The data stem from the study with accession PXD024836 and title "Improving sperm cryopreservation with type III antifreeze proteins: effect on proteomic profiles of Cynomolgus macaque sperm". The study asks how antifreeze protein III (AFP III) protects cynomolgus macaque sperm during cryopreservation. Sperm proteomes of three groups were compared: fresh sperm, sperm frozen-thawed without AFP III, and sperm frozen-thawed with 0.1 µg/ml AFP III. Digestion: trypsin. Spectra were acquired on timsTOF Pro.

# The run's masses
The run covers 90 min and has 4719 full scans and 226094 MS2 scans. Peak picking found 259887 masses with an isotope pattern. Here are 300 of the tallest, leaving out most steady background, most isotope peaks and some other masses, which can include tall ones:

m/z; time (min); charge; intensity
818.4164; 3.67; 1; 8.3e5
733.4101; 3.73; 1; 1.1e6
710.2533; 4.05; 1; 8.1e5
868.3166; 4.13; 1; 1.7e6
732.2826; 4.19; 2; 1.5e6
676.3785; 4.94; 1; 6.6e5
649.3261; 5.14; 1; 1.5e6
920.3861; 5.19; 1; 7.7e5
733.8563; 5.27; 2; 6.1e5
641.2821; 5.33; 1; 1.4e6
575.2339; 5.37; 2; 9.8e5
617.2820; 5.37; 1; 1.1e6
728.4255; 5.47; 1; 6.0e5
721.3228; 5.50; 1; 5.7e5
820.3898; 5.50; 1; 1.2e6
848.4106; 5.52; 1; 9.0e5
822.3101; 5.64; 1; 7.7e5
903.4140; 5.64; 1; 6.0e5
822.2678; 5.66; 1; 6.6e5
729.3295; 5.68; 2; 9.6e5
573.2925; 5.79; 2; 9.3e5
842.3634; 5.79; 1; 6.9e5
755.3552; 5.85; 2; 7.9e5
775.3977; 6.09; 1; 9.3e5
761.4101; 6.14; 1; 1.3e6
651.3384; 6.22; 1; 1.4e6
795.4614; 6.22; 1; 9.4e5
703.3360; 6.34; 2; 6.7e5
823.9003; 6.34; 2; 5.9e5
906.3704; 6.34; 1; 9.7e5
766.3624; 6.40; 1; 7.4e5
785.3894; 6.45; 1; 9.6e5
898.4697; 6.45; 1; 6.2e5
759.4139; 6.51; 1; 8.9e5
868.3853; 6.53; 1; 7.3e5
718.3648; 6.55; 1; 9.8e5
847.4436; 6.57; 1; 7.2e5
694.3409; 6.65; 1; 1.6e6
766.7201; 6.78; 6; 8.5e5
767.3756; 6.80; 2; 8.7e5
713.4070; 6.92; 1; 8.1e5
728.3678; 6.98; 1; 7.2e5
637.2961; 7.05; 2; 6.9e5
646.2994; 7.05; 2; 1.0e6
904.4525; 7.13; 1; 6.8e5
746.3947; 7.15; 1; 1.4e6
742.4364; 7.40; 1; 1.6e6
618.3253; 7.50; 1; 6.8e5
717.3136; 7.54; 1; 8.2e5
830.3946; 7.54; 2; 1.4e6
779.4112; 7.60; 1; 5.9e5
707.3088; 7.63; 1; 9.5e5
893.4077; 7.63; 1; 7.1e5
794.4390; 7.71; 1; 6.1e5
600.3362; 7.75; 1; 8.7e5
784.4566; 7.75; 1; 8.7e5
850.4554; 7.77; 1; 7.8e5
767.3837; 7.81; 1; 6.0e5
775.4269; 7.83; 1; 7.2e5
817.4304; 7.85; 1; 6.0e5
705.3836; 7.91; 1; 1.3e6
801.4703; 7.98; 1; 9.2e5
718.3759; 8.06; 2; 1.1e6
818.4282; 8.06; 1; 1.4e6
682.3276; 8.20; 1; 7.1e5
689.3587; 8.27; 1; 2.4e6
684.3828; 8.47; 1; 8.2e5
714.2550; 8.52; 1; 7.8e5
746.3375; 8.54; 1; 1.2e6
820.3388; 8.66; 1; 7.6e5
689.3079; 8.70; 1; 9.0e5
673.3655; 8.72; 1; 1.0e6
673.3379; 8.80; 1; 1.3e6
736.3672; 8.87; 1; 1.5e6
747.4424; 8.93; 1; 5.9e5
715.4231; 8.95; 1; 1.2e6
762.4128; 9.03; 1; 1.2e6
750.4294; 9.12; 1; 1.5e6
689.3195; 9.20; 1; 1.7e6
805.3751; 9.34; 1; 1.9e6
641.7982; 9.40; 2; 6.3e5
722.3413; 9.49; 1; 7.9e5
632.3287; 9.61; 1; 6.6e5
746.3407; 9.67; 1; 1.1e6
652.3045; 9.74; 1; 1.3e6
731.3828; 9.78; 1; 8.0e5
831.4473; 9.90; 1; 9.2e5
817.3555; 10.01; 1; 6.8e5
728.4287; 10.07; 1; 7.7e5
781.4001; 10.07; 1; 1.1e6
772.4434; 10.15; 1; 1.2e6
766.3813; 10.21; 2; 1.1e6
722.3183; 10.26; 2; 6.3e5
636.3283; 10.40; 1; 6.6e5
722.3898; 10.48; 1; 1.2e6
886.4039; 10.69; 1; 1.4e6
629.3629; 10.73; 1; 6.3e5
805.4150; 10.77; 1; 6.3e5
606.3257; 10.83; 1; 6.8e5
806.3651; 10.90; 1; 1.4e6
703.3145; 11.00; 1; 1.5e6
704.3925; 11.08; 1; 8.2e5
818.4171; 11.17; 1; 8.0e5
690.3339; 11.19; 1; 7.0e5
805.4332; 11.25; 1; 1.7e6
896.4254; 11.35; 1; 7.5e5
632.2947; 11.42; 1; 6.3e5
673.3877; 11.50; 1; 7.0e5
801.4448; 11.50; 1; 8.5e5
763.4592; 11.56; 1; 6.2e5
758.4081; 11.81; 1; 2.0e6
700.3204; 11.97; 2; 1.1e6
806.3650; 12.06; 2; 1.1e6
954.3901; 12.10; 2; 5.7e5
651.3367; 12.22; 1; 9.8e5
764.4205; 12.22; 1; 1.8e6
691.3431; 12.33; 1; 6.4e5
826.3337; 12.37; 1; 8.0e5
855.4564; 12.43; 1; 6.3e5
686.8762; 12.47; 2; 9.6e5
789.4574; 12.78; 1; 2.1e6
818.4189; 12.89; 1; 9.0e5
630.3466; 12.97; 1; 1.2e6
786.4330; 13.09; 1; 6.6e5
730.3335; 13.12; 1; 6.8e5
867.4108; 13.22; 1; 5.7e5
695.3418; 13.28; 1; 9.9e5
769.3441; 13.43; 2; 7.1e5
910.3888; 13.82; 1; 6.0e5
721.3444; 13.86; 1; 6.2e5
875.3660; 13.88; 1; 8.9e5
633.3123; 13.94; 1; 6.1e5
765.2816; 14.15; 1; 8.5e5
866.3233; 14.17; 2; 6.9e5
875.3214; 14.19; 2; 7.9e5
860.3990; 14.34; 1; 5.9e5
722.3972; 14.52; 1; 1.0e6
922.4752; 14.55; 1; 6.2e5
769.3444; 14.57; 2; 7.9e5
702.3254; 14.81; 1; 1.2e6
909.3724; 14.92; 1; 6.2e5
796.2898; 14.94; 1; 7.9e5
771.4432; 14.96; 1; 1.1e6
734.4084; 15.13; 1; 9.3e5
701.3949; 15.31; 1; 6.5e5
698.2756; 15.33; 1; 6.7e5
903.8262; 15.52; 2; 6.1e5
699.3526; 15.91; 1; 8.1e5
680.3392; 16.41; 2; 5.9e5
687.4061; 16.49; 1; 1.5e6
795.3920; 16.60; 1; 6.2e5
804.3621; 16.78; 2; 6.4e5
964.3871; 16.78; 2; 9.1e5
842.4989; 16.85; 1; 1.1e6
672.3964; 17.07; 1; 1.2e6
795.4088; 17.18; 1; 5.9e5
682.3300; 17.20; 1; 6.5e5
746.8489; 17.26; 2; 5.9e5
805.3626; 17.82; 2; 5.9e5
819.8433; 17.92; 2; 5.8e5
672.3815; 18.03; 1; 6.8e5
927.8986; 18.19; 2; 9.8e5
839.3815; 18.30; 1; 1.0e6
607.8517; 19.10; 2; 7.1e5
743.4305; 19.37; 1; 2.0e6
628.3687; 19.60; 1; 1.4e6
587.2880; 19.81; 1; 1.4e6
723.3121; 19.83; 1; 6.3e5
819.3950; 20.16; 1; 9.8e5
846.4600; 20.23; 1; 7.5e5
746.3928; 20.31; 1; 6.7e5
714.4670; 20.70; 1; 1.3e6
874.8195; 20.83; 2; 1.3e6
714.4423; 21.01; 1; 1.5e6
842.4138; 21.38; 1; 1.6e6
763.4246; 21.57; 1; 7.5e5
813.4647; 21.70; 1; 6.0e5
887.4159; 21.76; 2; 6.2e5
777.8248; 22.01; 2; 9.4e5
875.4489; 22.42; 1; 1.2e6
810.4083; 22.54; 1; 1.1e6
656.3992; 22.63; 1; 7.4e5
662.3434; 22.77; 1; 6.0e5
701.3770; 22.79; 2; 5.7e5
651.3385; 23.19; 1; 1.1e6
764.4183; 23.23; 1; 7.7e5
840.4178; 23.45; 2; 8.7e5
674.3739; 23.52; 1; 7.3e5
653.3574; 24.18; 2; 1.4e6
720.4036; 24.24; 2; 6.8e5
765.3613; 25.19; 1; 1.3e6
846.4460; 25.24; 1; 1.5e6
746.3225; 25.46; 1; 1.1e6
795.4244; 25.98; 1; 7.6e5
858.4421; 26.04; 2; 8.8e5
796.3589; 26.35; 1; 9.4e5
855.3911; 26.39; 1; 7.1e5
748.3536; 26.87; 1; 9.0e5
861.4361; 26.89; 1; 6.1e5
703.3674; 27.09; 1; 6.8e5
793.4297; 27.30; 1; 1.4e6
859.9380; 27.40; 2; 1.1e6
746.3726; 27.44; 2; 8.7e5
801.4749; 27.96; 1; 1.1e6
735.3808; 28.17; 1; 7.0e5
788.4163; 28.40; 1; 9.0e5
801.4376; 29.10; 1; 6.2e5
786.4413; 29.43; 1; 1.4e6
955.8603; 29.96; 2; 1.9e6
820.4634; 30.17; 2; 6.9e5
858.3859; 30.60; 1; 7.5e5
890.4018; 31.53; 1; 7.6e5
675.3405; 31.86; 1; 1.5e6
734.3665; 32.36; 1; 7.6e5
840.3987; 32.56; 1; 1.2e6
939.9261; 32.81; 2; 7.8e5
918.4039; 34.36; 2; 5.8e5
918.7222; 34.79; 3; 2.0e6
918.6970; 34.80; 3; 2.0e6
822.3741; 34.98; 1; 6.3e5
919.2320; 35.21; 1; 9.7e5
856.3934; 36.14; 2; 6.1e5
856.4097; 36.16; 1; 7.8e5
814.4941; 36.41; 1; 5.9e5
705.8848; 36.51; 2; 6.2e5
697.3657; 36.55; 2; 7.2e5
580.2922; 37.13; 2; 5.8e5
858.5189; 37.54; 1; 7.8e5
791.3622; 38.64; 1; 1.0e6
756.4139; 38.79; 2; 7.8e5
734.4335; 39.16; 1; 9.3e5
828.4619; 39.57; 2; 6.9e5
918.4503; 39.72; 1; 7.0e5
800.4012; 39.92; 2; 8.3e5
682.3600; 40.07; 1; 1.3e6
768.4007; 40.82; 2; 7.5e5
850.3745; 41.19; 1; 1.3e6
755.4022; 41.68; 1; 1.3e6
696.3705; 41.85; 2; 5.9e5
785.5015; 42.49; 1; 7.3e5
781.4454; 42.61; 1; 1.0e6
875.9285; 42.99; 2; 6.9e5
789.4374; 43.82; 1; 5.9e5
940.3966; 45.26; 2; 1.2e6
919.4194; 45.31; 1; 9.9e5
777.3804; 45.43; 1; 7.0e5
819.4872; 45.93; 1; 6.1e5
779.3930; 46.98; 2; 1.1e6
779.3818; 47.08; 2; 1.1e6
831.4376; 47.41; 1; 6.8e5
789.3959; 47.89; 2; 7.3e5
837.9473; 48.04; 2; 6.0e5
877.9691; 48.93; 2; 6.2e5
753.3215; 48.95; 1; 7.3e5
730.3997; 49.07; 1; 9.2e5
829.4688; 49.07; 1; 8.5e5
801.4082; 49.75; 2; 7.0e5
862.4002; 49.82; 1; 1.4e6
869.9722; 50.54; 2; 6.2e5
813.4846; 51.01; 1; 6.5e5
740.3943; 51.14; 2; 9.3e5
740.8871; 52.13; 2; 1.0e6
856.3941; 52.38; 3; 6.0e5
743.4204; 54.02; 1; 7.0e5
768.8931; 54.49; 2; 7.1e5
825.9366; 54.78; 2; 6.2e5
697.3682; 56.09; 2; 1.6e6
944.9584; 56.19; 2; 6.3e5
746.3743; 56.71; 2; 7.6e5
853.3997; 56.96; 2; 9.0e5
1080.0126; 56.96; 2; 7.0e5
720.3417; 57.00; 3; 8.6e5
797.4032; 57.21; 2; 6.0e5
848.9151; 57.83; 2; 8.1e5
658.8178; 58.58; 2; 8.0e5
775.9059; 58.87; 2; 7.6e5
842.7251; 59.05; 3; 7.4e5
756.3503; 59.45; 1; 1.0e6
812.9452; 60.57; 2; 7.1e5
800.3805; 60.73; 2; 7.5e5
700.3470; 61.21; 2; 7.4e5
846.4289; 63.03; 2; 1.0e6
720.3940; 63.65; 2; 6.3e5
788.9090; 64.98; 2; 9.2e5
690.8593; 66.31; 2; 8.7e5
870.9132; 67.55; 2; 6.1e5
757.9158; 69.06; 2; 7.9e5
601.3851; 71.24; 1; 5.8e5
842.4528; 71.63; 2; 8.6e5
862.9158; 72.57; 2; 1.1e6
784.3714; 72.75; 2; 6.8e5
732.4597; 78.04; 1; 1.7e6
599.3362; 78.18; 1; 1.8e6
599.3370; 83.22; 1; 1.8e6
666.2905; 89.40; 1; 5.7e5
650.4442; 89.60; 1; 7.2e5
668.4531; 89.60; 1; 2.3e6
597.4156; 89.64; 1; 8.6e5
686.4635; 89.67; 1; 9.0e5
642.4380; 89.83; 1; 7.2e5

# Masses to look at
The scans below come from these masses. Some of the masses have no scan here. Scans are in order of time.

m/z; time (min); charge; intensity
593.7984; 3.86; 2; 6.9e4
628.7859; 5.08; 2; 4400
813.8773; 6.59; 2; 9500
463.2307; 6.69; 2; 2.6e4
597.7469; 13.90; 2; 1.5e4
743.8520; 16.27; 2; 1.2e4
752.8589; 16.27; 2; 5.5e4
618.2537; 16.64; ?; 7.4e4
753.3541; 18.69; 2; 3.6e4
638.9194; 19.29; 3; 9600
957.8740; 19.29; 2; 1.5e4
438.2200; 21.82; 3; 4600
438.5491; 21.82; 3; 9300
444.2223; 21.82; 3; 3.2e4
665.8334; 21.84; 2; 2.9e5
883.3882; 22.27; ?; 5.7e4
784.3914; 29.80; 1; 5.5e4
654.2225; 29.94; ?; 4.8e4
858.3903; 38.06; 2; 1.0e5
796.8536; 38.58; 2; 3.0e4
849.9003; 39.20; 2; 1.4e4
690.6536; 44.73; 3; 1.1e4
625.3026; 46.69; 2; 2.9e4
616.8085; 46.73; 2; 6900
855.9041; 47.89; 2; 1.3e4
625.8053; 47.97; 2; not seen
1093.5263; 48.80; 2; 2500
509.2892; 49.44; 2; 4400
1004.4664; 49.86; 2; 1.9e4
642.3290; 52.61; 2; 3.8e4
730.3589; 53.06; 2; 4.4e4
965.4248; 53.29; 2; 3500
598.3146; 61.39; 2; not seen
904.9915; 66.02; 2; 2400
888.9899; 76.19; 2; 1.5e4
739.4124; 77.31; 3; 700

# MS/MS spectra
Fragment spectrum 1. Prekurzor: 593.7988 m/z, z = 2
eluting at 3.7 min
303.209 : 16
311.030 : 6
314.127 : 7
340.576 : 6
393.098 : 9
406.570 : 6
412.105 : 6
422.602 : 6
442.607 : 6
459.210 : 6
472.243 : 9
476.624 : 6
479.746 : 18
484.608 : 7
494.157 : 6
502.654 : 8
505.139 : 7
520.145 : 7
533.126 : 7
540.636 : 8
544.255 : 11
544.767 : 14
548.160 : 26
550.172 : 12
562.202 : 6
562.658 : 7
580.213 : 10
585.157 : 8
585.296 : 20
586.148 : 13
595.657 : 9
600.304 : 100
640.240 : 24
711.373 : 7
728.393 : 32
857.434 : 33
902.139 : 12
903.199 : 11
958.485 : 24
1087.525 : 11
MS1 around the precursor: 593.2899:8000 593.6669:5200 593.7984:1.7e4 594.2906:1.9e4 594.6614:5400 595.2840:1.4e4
Explained peaks: 600.304 -> y5; 728.393 -> y6; 857.434 -> y7; 958.485 -> y8; 479.746 -> y8++; 1087.525 -> y9; 711.373 -> y6-NH3
Best candidate: VETEKPEQAR
Estimated probability: 99%
Lower-ranked matches: none

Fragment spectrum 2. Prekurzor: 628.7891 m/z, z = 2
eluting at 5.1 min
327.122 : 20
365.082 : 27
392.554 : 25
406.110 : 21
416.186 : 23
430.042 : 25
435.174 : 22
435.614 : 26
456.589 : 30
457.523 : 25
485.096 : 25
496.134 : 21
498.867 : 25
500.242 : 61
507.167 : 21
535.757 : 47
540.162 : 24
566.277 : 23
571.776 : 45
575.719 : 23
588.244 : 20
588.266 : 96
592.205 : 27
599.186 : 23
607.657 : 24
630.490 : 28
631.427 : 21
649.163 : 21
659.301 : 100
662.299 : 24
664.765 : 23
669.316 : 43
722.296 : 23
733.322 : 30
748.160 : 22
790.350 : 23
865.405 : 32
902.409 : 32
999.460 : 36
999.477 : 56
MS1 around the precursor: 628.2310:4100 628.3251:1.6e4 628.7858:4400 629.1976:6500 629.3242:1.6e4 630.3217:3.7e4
Explained peaks: 588.266 -> y6; 659.301 -> y7; 902.409 -> y9; 999.477 -> y10; 500.242 -> y10++; 535.757 -> y11++; 669.316 -> b7; 416.186 -> y4-H2O
Best candidate: N(deam)AAPDKAPGSGDR
Estimated probability: 65%
Lower-ranked matches: none

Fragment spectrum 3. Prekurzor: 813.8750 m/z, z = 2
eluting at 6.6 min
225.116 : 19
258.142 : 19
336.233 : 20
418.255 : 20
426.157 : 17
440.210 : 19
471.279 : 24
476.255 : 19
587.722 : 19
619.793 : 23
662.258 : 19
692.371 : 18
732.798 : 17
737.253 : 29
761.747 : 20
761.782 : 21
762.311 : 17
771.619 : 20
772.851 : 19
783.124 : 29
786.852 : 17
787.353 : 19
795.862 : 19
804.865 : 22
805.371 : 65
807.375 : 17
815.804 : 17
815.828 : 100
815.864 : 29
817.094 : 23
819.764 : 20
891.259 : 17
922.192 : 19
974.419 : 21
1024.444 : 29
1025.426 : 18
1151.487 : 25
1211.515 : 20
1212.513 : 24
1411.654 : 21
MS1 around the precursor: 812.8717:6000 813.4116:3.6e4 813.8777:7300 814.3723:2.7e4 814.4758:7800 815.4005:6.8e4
Explained peaks: 1211.515 -> y11; 1411.654 -> y13; 1151.487 -> b11; 805.371 -> parent-NH3++; 1212.513 -> y11 iso1
Best candidate: KSTVSTDSESELESK
Estimated probability: 60%
Lower-ranked matches: none

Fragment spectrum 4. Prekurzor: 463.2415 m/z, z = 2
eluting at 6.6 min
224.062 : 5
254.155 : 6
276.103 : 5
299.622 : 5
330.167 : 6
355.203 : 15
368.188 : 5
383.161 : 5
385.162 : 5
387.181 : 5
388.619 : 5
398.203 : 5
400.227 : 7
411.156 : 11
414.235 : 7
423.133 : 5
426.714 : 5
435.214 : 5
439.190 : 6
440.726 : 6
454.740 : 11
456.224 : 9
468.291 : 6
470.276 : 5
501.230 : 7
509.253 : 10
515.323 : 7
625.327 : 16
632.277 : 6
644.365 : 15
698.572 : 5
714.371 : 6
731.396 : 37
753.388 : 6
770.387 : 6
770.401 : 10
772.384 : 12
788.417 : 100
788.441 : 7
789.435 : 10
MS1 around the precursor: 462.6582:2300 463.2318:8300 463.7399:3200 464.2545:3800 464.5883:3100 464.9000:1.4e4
Explained peaks: 515.323 -> y4; 644.365 -> y5; 731.396 -> y6; 788.417 -> y7; 411.156 -> b4; 714.371 -> y6-NH3; 770.401 -> y7-H2O; 383.161 -> a4; 387.181 -> GSEL internal
Best candidate: HGSELNLR
Estimated probability: 99%
Lower-ranked matches: none

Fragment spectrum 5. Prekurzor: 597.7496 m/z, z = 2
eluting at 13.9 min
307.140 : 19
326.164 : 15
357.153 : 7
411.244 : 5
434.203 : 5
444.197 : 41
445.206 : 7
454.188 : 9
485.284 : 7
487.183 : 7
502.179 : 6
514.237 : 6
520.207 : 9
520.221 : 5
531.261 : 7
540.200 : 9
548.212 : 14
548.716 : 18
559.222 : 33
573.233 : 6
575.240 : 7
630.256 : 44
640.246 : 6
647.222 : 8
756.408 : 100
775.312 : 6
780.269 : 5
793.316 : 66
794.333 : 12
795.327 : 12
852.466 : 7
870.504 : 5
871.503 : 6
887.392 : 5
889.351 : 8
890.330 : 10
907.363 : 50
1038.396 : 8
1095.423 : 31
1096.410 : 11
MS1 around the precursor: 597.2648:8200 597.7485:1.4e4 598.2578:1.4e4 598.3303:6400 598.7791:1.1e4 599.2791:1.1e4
Explained peaks: 307.140 -> y2; 444.197 -> y3; 559.222 -> y4; 630.256 -> y5; 793.316 -> y6; 907.363 -> y7; 454.188 -> y7++; 1038.396 -> y8; 1095.423 -> y9; 548.212 -> y9++; 775.312 -> y6-H2O; 889.351 -> y7-H2O; 890.330 -> y7-NH3; 548.716 -> y9++ iso1
Best candidate: VGMNYADHC(cam)K
Estimated probability: 99%
Lower-ranked matches: none

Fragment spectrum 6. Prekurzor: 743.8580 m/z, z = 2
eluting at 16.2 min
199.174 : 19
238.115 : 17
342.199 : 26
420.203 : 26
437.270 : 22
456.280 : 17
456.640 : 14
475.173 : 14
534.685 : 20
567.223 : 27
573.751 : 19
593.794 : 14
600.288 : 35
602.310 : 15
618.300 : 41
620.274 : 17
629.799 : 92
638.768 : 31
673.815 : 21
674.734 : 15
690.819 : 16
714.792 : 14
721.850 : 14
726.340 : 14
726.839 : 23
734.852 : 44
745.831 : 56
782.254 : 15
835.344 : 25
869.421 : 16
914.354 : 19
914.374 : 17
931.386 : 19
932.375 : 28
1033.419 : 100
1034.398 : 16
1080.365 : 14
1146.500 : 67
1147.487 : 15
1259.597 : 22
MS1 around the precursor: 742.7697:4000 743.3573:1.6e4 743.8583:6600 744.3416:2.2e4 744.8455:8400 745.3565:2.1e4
Explained peaks: none
Best candidate: none found

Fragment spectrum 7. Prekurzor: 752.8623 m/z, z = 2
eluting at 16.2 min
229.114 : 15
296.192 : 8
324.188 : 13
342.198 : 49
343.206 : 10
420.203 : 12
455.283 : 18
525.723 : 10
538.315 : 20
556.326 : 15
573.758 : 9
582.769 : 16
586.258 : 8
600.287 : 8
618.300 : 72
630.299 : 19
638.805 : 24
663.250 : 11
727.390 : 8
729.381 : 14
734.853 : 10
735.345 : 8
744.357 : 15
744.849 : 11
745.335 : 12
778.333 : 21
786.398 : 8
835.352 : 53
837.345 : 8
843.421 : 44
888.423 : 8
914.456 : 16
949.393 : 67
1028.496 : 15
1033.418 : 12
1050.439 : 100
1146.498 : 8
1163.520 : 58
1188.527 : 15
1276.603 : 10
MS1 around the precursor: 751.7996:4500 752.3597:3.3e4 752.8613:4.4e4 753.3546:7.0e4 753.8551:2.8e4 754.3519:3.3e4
Explained peaks: 420.203 -> y4; 618.300 -> y6; 778.333 -> y7; 835.352 -> y8; 949.393 -> y9; 1050.439 -> y10; 525.723 -> y10++; 1163.520 -> y11; 1276.603 -> y12; 638.805 -> y12++; 229.114 -> b2; 342.198 -> b3; 455.283 -> b4; 556.326 -> b5; 727.390 -> b7; 600.287 -> y6-H2O; 1033.418 -> y10-NH3; 1146.498 -> y11-NH3; 324.188 -> b3-H2O; 538.315 -> b5-H2O
Best candidate: EVILTNGC(cam)PTGESK
Estimated probability: 99%
Lower-ranked matches: none

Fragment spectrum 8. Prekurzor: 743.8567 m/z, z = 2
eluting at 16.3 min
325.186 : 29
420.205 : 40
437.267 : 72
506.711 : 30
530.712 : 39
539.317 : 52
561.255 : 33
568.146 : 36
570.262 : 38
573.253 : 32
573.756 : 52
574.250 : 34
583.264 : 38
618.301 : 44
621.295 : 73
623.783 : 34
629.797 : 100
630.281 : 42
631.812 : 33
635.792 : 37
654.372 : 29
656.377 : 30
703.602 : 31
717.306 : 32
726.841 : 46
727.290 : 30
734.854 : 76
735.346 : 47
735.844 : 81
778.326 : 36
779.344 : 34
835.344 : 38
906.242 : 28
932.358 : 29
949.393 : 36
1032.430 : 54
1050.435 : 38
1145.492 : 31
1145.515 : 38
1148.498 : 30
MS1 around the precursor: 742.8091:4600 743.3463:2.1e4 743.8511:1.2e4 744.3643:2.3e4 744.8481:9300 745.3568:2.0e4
Relative to scan 7, the neutral mass is about 18.01 Da lighter. The peaks in common include that scan's y4, y6, y7, y8 and y9. Moved by the same mass, divided by the ion's charge: that scan's y10 to 1032.430, y11 to 1145.515, y12++ to 629.797.
Explained peaks: 420.205 -> y4; 618.301 -> y6; 778.326 -> y7; 835.344 -> y8; 949.393 -> y9; 1032.430 -> y10; 1145.515 -> y11; 573.253 -> y11++; 629.797 -> y12++; 932.358 -> y9-NH3; 621.295 -> y12-NH3++; 437.267 -> b4-H2O; 734.854 -> parent-H2O++; 735.346 -> parent-NH3++; 735.844 -> parent-NH3++ iso1
Best candidate: EVILT(-h2o)NGC(cam)PTGESK
Estimated probability: 90%
Lower-ranked matches: none

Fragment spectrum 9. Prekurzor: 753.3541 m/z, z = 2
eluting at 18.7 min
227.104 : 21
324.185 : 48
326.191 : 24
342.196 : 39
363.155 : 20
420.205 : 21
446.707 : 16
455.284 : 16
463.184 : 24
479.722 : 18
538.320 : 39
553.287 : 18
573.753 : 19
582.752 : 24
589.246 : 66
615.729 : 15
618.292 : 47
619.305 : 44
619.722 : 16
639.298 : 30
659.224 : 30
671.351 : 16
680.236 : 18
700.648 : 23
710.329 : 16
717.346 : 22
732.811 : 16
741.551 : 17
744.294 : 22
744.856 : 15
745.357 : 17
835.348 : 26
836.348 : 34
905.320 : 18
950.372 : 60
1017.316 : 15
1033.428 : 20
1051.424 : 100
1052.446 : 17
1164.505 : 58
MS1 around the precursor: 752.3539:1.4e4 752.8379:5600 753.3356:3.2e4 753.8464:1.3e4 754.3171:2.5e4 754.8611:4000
Relative to scan 7, the neutral mass is about 0.98 Da heavier. Recurring here: scan 7's b3, b4, y4, y6 and y8. Shifted by that mass, divided by the ion's charge: scan 7's y9 to 950.372, y10 to 1051.424, y11 to 1164.505, y12++ to 639.298.
Explained peaks: 420.205 -> y4; 618.292 -> y6; 835.348 -> y8; 950.372 -> y9; 1051.424 -> y10; 1164.505 -> y11; 582.752 -> y11++; 639.298 -> y12++; 342.196 -> b3; 455.284 -> b4; 671.351 -> b6; 1033.428 -> y10-H2O; 573.753 -> y11-H2O++; 324.185 -> b3-H2O; 538.320 -> b5-H2O
Best candidate: EVILTN(deam)GC(cam)PTGESK
Estimated probability: 90%
Lower-ranked matches: none

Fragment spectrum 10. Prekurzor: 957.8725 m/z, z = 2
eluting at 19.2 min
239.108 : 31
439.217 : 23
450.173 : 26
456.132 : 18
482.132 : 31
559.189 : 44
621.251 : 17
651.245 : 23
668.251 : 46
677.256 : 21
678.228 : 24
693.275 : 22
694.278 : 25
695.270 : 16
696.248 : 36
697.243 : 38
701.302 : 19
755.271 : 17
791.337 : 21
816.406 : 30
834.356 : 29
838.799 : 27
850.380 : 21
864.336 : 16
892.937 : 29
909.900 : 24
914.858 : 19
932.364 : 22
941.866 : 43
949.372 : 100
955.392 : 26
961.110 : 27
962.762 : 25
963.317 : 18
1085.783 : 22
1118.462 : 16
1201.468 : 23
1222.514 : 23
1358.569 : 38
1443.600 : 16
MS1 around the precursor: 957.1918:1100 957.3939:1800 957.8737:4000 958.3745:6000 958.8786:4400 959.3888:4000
Explained peaks: 693.275 -> y5; 955.392 -> y7; 1118.462 -> y8; 1443.600 -> y11; 834.356 -> y13++; 559.189 -> b5; 696.248 -> b6; 678.228 -> b6-H2O; 668.251 -> a6; 949.372 -> parent-NH3++
Best candidate: SC(cam)SHSHTYYVC(cam)GWDR
Estimated probability: 99%
Lower-ranked matches: none

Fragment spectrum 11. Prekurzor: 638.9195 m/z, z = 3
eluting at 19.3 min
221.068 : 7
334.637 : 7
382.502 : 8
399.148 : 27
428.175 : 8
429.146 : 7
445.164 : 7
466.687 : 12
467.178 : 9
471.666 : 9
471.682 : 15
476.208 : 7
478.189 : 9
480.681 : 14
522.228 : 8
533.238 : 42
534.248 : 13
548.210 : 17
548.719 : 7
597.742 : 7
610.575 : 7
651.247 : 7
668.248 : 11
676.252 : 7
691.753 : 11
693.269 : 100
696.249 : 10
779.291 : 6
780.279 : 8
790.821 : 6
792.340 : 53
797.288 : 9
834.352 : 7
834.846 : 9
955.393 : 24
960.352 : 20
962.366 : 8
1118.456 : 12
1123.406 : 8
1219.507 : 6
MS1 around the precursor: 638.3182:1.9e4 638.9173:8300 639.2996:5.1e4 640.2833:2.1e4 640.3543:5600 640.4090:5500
The same neutral mass as scan 10, at another charge and at about the same time. The peaks in common include scan 10's b6, y5, y7, y8 and y13++.
Explained peaks: 533.238 -> y4; 693.269 -> y5; 792.340 -> y6; 955.393 -> y7; 1118.456 -> y8; 1219.507 -> y9; 790.821 -> y12++; 834.352 -> y13++; 696.249 -> b6; 797.288 -> b7; 399.148 -> b7++; 960.352 -> b8; 480.681 -> b8++; 1123.406 -> b9; 691.753 -> b11++; 676.252 -> y5-NH3; 779.291 -> b7-H2O; 471.682 -> b8-H2O++; 668.248 -> a6; 428.175 -> TYY internal
Best candidate: SC(cam)SHSHTYYVC(cam)GWDR
Estimated probability: 99%
Lower-ranked matches: none

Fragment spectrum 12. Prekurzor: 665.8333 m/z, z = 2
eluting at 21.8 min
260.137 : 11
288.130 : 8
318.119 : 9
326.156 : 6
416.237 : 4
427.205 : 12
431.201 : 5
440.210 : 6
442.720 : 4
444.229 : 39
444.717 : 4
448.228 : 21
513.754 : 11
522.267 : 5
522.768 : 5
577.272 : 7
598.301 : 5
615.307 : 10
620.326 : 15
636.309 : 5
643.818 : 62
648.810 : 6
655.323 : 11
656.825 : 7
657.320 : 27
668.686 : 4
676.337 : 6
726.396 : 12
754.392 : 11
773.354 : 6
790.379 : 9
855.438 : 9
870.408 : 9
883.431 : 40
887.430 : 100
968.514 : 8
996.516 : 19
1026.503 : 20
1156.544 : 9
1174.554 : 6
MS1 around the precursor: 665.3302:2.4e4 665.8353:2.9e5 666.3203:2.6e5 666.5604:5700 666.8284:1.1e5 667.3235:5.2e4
Explained peaks: 448.228 -> y3; 577.272 -> y4; 676.337 -> y5; 790.379 -> y6; 887.430 -> y7; 522.267 -> y8++; 615.307 -> y9++; 288.130 -> b2; 444.229 -> b3; 655.323 -> b5; 754.392 -> b6; 883.431 -> b7; 996.516 -> b8; 1156.544 -> b9; 318.119 -> y2-NH3; 431.201 -> y3-NH3; 773.354 -> y6-NH3; 870.408 -> y7-NH3; 1026.503 -> y8-NH3; 513.754 -> y8-NH3++; 427.205 -> b3-NH3; 260.137 -> a2; 416.237 -> a3; 726.396 -> a6; 855.438 -> a7; 968.514 -> a8; 656.825 -> parent-H2O++; 657.320 -> parent-NH3++; 440.210 -> PNVE internal; 522.768 -> y8++ iso1
Best candidate: TWRPNVELC(cam)R
Estimated probability: 99%
Lower-ranked matches: none

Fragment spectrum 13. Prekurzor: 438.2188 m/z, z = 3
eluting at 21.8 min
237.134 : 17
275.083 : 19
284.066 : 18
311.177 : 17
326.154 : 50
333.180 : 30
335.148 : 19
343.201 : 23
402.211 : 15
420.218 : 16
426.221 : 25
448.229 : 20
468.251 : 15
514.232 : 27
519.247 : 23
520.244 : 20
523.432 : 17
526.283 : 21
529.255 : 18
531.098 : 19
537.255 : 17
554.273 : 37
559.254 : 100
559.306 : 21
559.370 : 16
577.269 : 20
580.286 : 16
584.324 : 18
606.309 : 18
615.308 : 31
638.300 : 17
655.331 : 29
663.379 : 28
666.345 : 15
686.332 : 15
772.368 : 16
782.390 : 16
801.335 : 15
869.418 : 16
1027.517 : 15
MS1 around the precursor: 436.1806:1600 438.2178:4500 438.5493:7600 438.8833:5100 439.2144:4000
Compared with scan 12, this peptide measures about 18.02 Da lighter. The peaks in common include scan 12's b5 and y3. Shifted by that mass, divided by the ion's charge: scan 12's y4 to 559.254, y6 to 772.368, y7 to 869.418, y9++ to 606.309.
Explained peaks: 335.148 -> y2; 448.229 -> y3; 559.254 -> y4; 772.368 -> y6; 869.418 -> y7; 606.309 -> y9++; 655.331 -> b5; 426.221 -> b3-H2O; 638.300 -> b5-NH3
Best candidate: TWRPNVE(-h2o)LC(cam)R
Estimated probability: 55%
Lower-ranked matches: T(-h2o)WRPNVELC(cam)R 25%
These differ only in where the modification sits.

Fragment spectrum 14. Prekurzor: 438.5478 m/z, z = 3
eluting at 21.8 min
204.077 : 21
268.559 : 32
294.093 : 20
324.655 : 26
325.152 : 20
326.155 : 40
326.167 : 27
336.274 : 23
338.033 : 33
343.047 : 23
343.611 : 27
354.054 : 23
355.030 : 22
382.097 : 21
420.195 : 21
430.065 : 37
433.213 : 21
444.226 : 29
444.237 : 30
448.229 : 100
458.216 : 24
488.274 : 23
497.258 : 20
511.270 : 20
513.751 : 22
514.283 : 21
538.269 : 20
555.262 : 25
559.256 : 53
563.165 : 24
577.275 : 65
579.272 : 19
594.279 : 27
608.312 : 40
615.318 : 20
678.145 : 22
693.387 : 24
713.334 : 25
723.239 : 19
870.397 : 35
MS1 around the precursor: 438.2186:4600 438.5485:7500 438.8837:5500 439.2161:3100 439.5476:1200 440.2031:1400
Explained peaks: 448.229 -> y3; 577.275 -> y4; 870.397 -> y7; 513.751 -> y8++; 444.237 -> b3; 559.256 -> y4-H2O
Best candidate: TWRPN(-nh3)VELC(cam)R
Estimated probability: 40%
Lower-ranked matches: none

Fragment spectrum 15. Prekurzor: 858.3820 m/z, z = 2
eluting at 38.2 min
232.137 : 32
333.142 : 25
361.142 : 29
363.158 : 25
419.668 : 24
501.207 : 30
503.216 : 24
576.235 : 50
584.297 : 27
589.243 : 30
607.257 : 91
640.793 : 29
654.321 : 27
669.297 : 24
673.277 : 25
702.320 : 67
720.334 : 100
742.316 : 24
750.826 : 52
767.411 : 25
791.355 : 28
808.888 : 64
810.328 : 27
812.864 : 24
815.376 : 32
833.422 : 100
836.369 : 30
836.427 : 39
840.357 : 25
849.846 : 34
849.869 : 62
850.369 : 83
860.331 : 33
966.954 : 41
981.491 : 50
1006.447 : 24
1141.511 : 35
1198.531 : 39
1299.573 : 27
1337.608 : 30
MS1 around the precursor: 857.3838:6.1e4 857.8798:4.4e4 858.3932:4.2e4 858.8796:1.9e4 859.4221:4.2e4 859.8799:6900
Explained peaks: 232.137 -> y2; 607.257 -> y5; 720.334 -> y6; 833.422 -> y7; 640.793 -> y11++; 1337.608 -> y12; 669.297 -> y12++; 750.826 -> y13++; 576.235 -> b6; 589.243 -> y5-H2O; 702.320 -> y6-H2O; 742.316 -> y13-NH3++; 361.142 -> b3-H2O; 501.207 -> b5-H2O; 849.869 -> parent-NH3++; 850.369 -> parent-NH3++ iso1
Best candidate: NTYGT(-h2o)GC(cam)FLLC(cam)NTGR
Estimated probability: 40%
Lower-ranked matches: none

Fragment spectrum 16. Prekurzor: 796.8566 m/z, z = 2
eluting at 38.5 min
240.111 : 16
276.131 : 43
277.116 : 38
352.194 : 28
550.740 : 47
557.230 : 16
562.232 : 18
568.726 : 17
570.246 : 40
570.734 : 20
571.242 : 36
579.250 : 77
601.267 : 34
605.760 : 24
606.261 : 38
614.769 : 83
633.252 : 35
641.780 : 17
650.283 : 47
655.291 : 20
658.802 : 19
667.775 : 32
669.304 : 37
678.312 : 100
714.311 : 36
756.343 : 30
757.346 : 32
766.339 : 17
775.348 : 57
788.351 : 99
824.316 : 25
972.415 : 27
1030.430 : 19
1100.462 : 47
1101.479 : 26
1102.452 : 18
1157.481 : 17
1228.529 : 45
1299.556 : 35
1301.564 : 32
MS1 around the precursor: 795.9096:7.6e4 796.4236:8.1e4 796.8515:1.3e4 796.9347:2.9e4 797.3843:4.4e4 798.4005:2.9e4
Explained peaks: 756.343 -> b6; 972.415 -> b8; 1100.462 -> b9; 550.740 -> b9++; 579.250 -> b10++; 1228.529 -> b11; 614.769 -> b11++; 1299.556 -> b12; 650.283 -> b12++; 714.311 -> b13++; 276.131 -> y2-H2O; 277.116 -> y2-NH3; 570.246 -> b10-H2O++; 570.734 -> b10-NH3++; 605.760 -> b11-H2O++; 606.261 -> b11-NH3++; 655.291 -> PHC(cam)FL internal
Best candidate: TPHC(cam)FLTDQGAAQF
Estimated probability: 99%
Lower-ranked matches: none

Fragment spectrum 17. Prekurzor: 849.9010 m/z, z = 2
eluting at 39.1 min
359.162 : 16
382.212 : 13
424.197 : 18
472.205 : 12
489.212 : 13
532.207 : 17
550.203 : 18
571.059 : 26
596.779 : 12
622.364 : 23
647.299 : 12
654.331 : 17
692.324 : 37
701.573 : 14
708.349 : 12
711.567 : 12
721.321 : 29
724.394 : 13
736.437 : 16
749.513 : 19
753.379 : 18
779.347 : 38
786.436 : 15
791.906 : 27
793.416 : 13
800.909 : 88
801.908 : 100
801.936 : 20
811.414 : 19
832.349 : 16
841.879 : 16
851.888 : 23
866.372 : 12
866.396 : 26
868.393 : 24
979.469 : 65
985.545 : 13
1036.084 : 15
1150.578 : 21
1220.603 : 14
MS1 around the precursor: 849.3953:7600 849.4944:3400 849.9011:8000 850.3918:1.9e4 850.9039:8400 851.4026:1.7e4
Explained peaks: 692.324 -> y7; 866.396 -> y9; 979.469 -> y10; 1220.603 -> y13; 359.162 -> y3-NH3; 532.207 -> b5-H2O; 622.364 -> b7-H3PO4; 800.909 -> parent-H3PO4++
Best candidate: PLS(ph)TAGILSSSSAASNR
Estimated probability: 40%
Lower-ranked matches: PLST(ph)AGILSSSSAASNR 15%
These differ only in where the modification sits.

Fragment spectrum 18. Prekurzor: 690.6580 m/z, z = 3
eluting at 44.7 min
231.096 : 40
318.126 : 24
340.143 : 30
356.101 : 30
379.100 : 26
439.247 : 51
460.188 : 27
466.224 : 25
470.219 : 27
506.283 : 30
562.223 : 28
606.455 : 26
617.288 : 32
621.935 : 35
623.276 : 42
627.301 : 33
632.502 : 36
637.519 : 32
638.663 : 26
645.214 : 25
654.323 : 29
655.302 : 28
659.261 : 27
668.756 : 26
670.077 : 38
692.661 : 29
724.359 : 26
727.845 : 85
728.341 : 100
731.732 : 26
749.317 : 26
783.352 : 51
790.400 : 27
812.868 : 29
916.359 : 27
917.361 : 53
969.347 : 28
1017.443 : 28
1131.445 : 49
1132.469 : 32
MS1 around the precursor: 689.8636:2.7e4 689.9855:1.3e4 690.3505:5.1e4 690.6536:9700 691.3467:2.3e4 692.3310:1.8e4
Explained peaks: 917.361 -> y7; 1131.445 -> y9; 727.845 -> y12++; 231.096 -> b2; 318.126 -> b3; 783.352 -> y13-NH3++; 470.219 -> b5-H2O; 728.341 -> y12++ iso1
Best candidate: TESLGQPLIDVEDEEMHK
Estimated probability: 90%
Lower-ranked matches: none

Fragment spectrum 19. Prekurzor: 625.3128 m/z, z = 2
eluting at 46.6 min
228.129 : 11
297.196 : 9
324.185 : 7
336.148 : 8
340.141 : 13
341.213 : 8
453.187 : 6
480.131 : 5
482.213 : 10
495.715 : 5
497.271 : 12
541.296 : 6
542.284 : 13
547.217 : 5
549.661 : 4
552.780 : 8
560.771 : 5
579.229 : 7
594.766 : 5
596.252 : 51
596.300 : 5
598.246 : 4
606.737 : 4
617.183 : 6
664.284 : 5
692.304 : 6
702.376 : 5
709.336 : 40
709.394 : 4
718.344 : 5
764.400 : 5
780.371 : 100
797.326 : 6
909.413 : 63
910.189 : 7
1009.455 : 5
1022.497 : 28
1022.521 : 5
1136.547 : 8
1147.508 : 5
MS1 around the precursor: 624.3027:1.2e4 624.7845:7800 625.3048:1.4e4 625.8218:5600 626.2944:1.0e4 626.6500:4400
Explained peaks: 482.213 -> y3; 596.252 -> y4; 709.336 -> y5; 780.371 -> y6; 909.413 -> y7; 1022.497 -> y8; 1136.547 -> y9; 228.129 -> b2; 341.213 -> b3; 541.296 -> b5; 579.229 -> y4-NH3; 692.304 -> y5-NH3; 324.185 -> b3-NH3
Best candidate: LNLEAINFC(cam)R
Estimated probability: 99%
Lower-ranked matches: none

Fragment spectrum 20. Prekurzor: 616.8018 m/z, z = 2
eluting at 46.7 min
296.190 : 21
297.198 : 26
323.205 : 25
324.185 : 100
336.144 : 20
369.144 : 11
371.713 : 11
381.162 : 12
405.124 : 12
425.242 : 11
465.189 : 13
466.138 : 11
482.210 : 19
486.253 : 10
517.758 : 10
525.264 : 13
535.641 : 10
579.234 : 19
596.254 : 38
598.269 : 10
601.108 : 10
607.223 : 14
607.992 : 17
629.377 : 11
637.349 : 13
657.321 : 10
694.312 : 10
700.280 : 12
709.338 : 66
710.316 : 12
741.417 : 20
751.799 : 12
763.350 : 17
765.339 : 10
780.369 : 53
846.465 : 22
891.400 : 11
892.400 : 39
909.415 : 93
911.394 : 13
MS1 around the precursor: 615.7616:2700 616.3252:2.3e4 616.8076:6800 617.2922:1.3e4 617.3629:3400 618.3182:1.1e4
Against scan 19, this peptide measures about 17.02 Da lighter. The peaks in common include that scan's y3, y4, y5, y6 and y7. Shifted by that mass: scan 19's b3 to 324.185.
Explained peaks: 482.210 -> y3; 596.254 -> y4; 709.338 -> y5; 780.369 -> y6; 909.415 -> y7; 324.185 -> b3; 637.349 -> b6; 465.189 -> y3-NH3; 579.234 -> y4-NH3; 763.350 -> y6-NH3; 891.400 -> y7-H2O; 296.190 -> a3
Best candidate: LN(-nh3)LEAINFC(cam)R
Estimated probability: 70%
Lower-ranked matches: none

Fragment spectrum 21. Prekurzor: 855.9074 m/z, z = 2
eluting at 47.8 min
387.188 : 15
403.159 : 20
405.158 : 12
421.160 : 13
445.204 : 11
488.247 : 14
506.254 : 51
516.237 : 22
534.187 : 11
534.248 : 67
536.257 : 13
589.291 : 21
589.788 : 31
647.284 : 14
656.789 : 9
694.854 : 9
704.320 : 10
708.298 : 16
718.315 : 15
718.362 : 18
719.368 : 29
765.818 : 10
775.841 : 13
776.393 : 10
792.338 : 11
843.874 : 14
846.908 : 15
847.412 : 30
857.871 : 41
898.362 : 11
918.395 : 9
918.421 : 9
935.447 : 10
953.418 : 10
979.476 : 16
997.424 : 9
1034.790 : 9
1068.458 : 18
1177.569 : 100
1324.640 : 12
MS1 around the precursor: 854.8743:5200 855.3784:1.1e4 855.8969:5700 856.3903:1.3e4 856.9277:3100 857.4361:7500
Explained peaks: 718.362 -> y8; 979.476 -> y10; 1177.569 -> y12; 589.291 -> y12++; 1324.640 -> y13; 387.188 -> b4; 534.248 -> b5; 516.237 -> b5-H2O; 506.254 -> a5; 846.908 -> parent-H2O++; 847.412 -> parent-NH3++
Best candidate: LADSFPTNFGDSAGALK
Estimated probability: 80%
Lower-ranked matches: none

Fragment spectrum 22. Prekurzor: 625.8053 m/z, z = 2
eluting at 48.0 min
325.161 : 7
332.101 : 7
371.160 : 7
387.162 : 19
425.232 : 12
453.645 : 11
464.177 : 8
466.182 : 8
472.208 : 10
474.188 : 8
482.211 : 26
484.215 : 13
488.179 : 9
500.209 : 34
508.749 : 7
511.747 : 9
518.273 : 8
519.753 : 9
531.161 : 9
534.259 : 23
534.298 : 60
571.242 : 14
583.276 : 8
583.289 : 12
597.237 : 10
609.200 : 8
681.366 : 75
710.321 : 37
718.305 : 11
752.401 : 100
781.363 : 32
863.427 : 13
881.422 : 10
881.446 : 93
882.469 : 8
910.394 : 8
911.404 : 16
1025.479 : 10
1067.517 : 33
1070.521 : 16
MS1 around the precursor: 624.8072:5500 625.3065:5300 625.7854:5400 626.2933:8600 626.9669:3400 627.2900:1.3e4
Against scan 19, the neutral mass is about 0.98 Da heavier. Shared peaks include scan 19's y3. Shifted by that mass: that scan's y4 to 597.237, y5 to 710.321, y6 to 781.363, y7 to 910.394.
Explained peaks: 482.211 -> y3; 597.237 -> y4; 710.321 -> y5; 781.363 -> y6; 910.394 -> y7
Best candidate: LNLEAIN(deam)FC(cam)R
Estimated probability: 85%
Lower-ranked matches: none

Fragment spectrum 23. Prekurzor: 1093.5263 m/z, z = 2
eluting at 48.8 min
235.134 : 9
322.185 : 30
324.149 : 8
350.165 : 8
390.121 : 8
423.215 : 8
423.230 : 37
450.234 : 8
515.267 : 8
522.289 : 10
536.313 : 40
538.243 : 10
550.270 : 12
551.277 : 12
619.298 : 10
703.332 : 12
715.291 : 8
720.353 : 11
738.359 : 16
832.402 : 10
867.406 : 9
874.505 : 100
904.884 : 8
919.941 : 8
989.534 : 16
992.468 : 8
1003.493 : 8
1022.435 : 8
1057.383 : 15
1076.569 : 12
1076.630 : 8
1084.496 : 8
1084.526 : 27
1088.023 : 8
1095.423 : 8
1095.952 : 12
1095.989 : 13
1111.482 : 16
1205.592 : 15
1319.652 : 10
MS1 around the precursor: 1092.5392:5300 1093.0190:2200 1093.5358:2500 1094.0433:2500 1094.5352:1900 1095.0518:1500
Explained peaks: 322.185 -> y2; 423.230 -> y3; 536.313 -> y4; 874.505 -> y7; 989.534 -> y8; 1076.569 -> y9; 1205.592 -> y10; 1319.652 -> y11; 350.165 -> b3; 738.359 -> b7; 867.406 -> b8; 619.298 -> b6-H2O; 720.353 -> b7-H2O; 1084.526 -> parent-H2O++
Best candidate: VSYVTSTENESDPQILTFR
Estimated probability: 99%
Lower-ranked matches: none

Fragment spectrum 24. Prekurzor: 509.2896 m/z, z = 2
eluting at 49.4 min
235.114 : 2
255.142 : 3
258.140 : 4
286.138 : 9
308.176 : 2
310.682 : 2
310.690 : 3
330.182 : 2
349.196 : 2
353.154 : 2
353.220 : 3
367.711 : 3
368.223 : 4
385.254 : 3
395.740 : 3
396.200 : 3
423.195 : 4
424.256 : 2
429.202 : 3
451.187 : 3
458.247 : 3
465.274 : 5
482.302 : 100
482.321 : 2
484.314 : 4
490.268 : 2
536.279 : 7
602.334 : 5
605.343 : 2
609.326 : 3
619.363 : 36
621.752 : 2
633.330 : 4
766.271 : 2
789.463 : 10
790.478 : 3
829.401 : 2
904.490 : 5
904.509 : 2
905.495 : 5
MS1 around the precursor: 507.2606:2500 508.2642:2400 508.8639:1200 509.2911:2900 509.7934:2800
Explained peaks: 385.254 -> y3; 482.302 -> y4; 619.363 -> y5; 789.463 -> y7; 904.490 -> y8; 286.138 -> b3; 536.279 -> b5; 633.330 -> b6; 255.142 -> y2-NH3; 368.223 -> y3-NH3; 465.274 -> y4-NH3; 602.334 -> y5-NH3; 258.140 -> a3; 423.195 -> DGLH internal; 905.495 -> y8 iso1
Best candidate: LDGLHPLPR
Estimated probability: 99%
Lower-ranked matches: none

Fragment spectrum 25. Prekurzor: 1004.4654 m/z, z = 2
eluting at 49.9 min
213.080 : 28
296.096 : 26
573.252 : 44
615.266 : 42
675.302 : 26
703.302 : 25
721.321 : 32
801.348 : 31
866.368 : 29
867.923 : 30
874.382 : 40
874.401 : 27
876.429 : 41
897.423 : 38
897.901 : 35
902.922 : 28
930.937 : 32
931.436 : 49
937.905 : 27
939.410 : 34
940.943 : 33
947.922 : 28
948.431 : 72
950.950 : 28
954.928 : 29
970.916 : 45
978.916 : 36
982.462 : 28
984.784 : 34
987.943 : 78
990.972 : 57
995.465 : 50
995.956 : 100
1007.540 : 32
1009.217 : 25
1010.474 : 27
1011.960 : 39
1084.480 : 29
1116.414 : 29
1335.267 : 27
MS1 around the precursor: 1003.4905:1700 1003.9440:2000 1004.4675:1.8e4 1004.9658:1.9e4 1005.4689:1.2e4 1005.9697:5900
Explained peaks: none
Best candidate: no reliable match

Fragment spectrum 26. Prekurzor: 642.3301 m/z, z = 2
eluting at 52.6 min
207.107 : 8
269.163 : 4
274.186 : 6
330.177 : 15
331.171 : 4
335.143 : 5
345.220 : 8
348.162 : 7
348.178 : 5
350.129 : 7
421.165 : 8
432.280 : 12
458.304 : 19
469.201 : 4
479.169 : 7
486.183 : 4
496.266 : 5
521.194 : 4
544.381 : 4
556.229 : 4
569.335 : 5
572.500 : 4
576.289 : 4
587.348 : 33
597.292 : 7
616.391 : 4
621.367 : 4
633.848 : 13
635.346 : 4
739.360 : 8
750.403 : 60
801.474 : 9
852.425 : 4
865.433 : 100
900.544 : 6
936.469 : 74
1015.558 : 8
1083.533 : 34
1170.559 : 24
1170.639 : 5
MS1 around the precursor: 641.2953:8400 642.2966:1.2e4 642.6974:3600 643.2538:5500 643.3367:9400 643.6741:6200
Explained peaks: 274.186 -> y2; 345.220 -> y3; 458.304 -> y4; 587.348 -> y5; 750.403 -> y6; 865.433 -> y7; 936.469 -> y8; 1083.533 -> y9; 1170.559 -> y10; 569.335 -> y5-H2O; 330.177 -> b3-H2O; 350.129 -> ADY internal; 421.165 -> SFAD internal; 479.169 -> ADYE internal
Best candidate: LSFADYELAVR
Estimated probability: 99%
Lower-ranked matches: none

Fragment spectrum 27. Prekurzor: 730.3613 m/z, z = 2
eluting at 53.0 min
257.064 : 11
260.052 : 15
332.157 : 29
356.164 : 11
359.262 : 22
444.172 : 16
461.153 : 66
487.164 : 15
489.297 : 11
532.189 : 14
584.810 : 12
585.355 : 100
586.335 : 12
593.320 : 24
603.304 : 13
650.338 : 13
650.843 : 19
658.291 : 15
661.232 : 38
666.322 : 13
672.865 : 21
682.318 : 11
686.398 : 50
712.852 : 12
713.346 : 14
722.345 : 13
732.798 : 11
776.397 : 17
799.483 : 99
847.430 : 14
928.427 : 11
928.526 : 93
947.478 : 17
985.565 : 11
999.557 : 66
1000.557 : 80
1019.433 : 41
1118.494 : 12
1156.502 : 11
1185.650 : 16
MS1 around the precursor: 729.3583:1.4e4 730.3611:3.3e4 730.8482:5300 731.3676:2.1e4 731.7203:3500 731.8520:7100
Explained peaks: 359.262 -> y3; 585.355 -> y5; 686.398 -> y6; 799.483 -> y7; 928.526 -> y8; 999.557 -> y9; 1185.650 -> y10; 593.320 -> y10++; 650.338 -> y11++; 461.153 -> b3; 532.189 -> b4; 661.232 -> b5; 584.810 -> y10-NH3++; 257.064 -> b2-H2O; 650.843 -> y11++ iso1; 1000.557 -> y9 iso1
Best candidate: C(cam)NWAELTPEVLK
Estimated probability: 99%
Lower-ranked matches: none

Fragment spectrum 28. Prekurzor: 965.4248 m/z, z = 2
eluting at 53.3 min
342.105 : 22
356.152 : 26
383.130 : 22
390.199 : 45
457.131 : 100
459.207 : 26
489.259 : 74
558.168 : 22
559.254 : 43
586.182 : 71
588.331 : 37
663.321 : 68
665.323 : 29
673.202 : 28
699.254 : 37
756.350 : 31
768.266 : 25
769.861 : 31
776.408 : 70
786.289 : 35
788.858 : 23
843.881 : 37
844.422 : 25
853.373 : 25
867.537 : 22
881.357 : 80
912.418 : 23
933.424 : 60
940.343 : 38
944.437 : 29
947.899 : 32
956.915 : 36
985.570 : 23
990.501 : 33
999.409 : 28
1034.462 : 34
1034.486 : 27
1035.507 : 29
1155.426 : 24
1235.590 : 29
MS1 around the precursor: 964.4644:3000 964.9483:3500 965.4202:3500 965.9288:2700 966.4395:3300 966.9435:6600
Explained peaks: 489.259 -> y4; 663.321 -> y6; 776.408 -> y7; 990.501 -> y9; 843.881 -> y15++; 940.343 -> b8; 756.350 -> y13-NH3++; 956.915 -> parent-NH3++
Best candidate: DQGTSQC(cam)YDVLSSDVQK
Estimated probability: 60%
Lower-ranked matches: none

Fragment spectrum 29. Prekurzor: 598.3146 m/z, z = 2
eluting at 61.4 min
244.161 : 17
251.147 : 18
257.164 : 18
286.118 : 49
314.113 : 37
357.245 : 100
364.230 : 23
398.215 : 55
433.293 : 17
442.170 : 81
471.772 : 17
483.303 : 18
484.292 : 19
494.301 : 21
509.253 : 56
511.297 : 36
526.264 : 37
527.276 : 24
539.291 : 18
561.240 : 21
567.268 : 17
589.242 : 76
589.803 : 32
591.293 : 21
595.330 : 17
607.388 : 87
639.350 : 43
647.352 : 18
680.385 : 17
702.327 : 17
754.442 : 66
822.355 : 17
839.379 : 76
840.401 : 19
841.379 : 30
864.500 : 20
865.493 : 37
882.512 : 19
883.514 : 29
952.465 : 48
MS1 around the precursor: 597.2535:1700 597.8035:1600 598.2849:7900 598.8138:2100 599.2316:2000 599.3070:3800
Explained peaks: 244.161 -> y2; 357.245 -> y3; 494.301 -> y4; 607.388 -> y5; 754.442 -> y6; 882.512 -> y7; 314.113 -> b3; 442.170 -> b4; 589.242 -> b5; 702.327 -> b6; 839.379 -> b7; 952.465 -> b8; 865.493 -> y7-NH3; 822.355 -> b7-NH3; 286.118 -> a3; 561.240 -> a5; 589.803 -> parent-NH3++; 251.147 -> LH internal; 364.230 -> LHL internal; 398.215 -> FLH internal; 511.297 -> FLHL internal
Best candidate: C(pyrocam)GIQFLHLPK
Estimated probability: 70%
Lower-ranked matches: none

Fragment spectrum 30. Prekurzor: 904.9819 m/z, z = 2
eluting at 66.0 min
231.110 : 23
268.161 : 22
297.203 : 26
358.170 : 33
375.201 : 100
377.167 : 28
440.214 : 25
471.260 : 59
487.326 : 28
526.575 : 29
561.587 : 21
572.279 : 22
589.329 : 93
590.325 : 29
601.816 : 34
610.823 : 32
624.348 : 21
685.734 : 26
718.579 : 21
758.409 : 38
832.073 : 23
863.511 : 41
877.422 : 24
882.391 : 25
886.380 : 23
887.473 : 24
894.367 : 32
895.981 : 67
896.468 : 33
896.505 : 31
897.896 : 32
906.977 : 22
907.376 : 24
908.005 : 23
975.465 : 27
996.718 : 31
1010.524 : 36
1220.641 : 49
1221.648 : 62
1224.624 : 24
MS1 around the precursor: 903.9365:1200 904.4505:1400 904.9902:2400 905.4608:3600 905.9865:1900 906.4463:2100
Explained peaks: none
Best candidate: unknown

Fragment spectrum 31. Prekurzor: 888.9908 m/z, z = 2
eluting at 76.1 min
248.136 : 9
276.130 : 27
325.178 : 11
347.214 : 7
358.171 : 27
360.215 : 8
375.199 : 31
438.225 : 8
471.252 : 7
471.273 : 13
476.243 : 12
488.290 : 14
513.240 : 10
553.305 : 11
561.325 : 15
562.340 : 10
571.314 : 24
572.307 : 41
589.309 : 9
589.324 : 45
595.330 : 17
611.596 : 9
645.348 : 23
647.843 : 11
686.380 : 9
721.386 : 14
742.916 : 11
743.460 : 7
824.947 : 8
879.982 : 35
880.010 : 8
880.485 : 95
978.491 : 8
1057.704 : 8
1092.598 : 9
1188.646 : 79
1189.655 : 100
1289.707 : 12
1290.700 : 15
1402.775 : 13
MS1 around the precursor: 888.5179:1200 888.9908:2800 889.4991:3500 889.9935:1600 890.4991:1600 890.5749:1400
Explained peaks: 721.386 -> y6; 1188.646 -> y11; 1289.707 -> y12; 645.348 -> y12++; 1402.775 -> y13; 824.947 -> y15++; 276.130 -> b2; 375.199 -> b3; 488.290 -> b4; 589.324 -> b5; 686.380 -> b6; 742.916 -> y14-NH3++; 358.171 -> b3-NH3; 471.252 -> b4-NH3; 571.314 -> b5-H2O; 572.307 -> b5-NH3; 248.136 -> a2; 879.982 -> parent-H2O++; 880.485 -> parent-NH3++; 1189.655 -> y11 iso1; 1290.700 -> y12 iso1
Best candidate: QFVLTPLGSLSWTTVK
Estimated probability: 90%
Lower-ranked matches: none

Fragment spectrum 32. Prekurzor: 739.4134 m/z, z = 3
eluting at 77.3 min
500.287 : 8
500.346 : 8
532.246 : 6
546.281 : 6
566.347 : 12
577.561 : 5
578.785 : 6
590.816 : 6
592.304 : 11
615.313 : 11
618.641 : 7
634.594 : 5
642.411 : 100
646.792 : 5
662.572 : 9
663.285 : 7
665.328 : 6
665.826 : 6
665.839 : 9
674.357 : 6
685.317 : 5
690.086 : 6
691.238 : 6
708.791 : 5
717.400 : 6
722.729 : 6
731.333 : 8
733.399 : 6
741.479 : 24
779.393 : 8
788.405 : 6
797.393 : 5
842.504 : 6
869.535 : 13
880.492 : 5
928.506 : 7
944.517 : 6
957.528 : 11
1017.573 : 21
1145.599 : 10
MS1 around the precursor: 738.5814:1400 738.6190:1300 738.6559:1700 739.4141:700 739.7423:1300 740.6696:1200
Explained peaks: 642.411 -> y6; 741.479 -> y7; 869.535 -> y8; 842.504 -> b7; 957.528 -> b8; 1145.599 -> b10; 615.313 -> b11-NH3++; 665.826 -> b12-NH3++; 779.393 -> b14-NH3++; 733.399 -> parent-H2O+++
Best candidate: LPALK(carb)YLDMGTTQVPLATLK
Estimated probability: 25%
Lower-ranked matches: (carb)-LPALKYLDMGTTQVPLATLK 15%
These differ only in where the modification sits.

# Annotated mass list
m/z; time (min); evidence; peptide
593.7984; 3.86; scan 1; VETEKPEQAR
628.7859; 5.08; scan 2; N(deam)AAPDKAPGSGDR (uncertain)
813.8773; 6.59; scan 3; KSTVSTDSESELESK (uncertain)
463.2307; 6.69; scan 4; HGSELNLR
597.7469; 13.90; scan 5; VGMNYADHC(cam)K
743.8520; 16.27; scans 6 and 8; EVILT(-h2o)NGC(cam)PTGESK
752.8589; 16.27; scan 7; EVILTNGC(cam)PTGESK
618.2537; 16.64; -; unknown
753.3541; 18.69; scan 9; EVILTN(deam)GC(cam)PTGESK
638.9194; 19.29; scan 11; SC(cam)SHSHTYYVC(cam)GWDR
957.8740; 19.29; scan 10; SC(cam)SHSHTYYVC(cam)GWDR
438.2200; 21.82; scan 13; TWRPNVE(-h2o)LC(cam)R (site uncertain)
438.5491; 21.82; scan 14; TWRPN(-nh3)VELC(cam)R (only a guess)
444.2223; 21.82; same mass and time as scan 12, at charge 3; TWRPNVELC(cam)R
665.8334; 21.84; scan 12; TWRPNVELC(cam)R
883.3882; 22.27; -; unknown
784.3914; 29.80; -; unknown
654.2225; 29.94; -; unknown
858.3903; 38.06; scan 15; NTYGT(-h2o)GC(cam)FLLC(cam)NTGR (only a guess)
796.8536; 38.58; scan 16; TPHC(cam)FLTDQGAAQF
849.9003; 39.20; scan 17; PLS(ph)TAGILSSSSAASNR (only a guess)
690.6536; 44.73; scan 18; TESLGQPLIDVEDEEMHK
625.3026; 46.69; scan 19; LNLEAINFC(cam)R
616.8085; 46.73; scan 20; LN(-nh3)LEAINFC(cam)R (uncertain)
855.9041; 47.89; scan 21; LADSFPTNFGDSAGALK (uncertain)
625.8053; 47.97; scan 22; LNLEAIN(deam)FC(cam)R
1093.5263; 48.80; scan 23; VSYVTSTENESDPQILTFR
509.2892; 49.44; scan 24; LDGLHPLPR
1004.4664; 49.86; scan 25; unknown
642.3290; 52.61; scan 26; LSFADYELAVR
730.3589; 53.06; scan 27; C(cam)NWAELTPEVLK
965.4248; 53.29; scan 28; DQGTSQC(cam)YDVLSSDVQK (uncertain)
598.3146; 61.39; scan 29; C(pyrocam)GIQFLHLPK (uncertain)
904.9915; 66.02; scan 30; unknown
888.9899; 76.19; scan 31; QFVLTPLGSLSWTTVK
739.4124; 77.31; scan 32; LPALK(carb)YLDMGTTQVPLATLK (only a guess)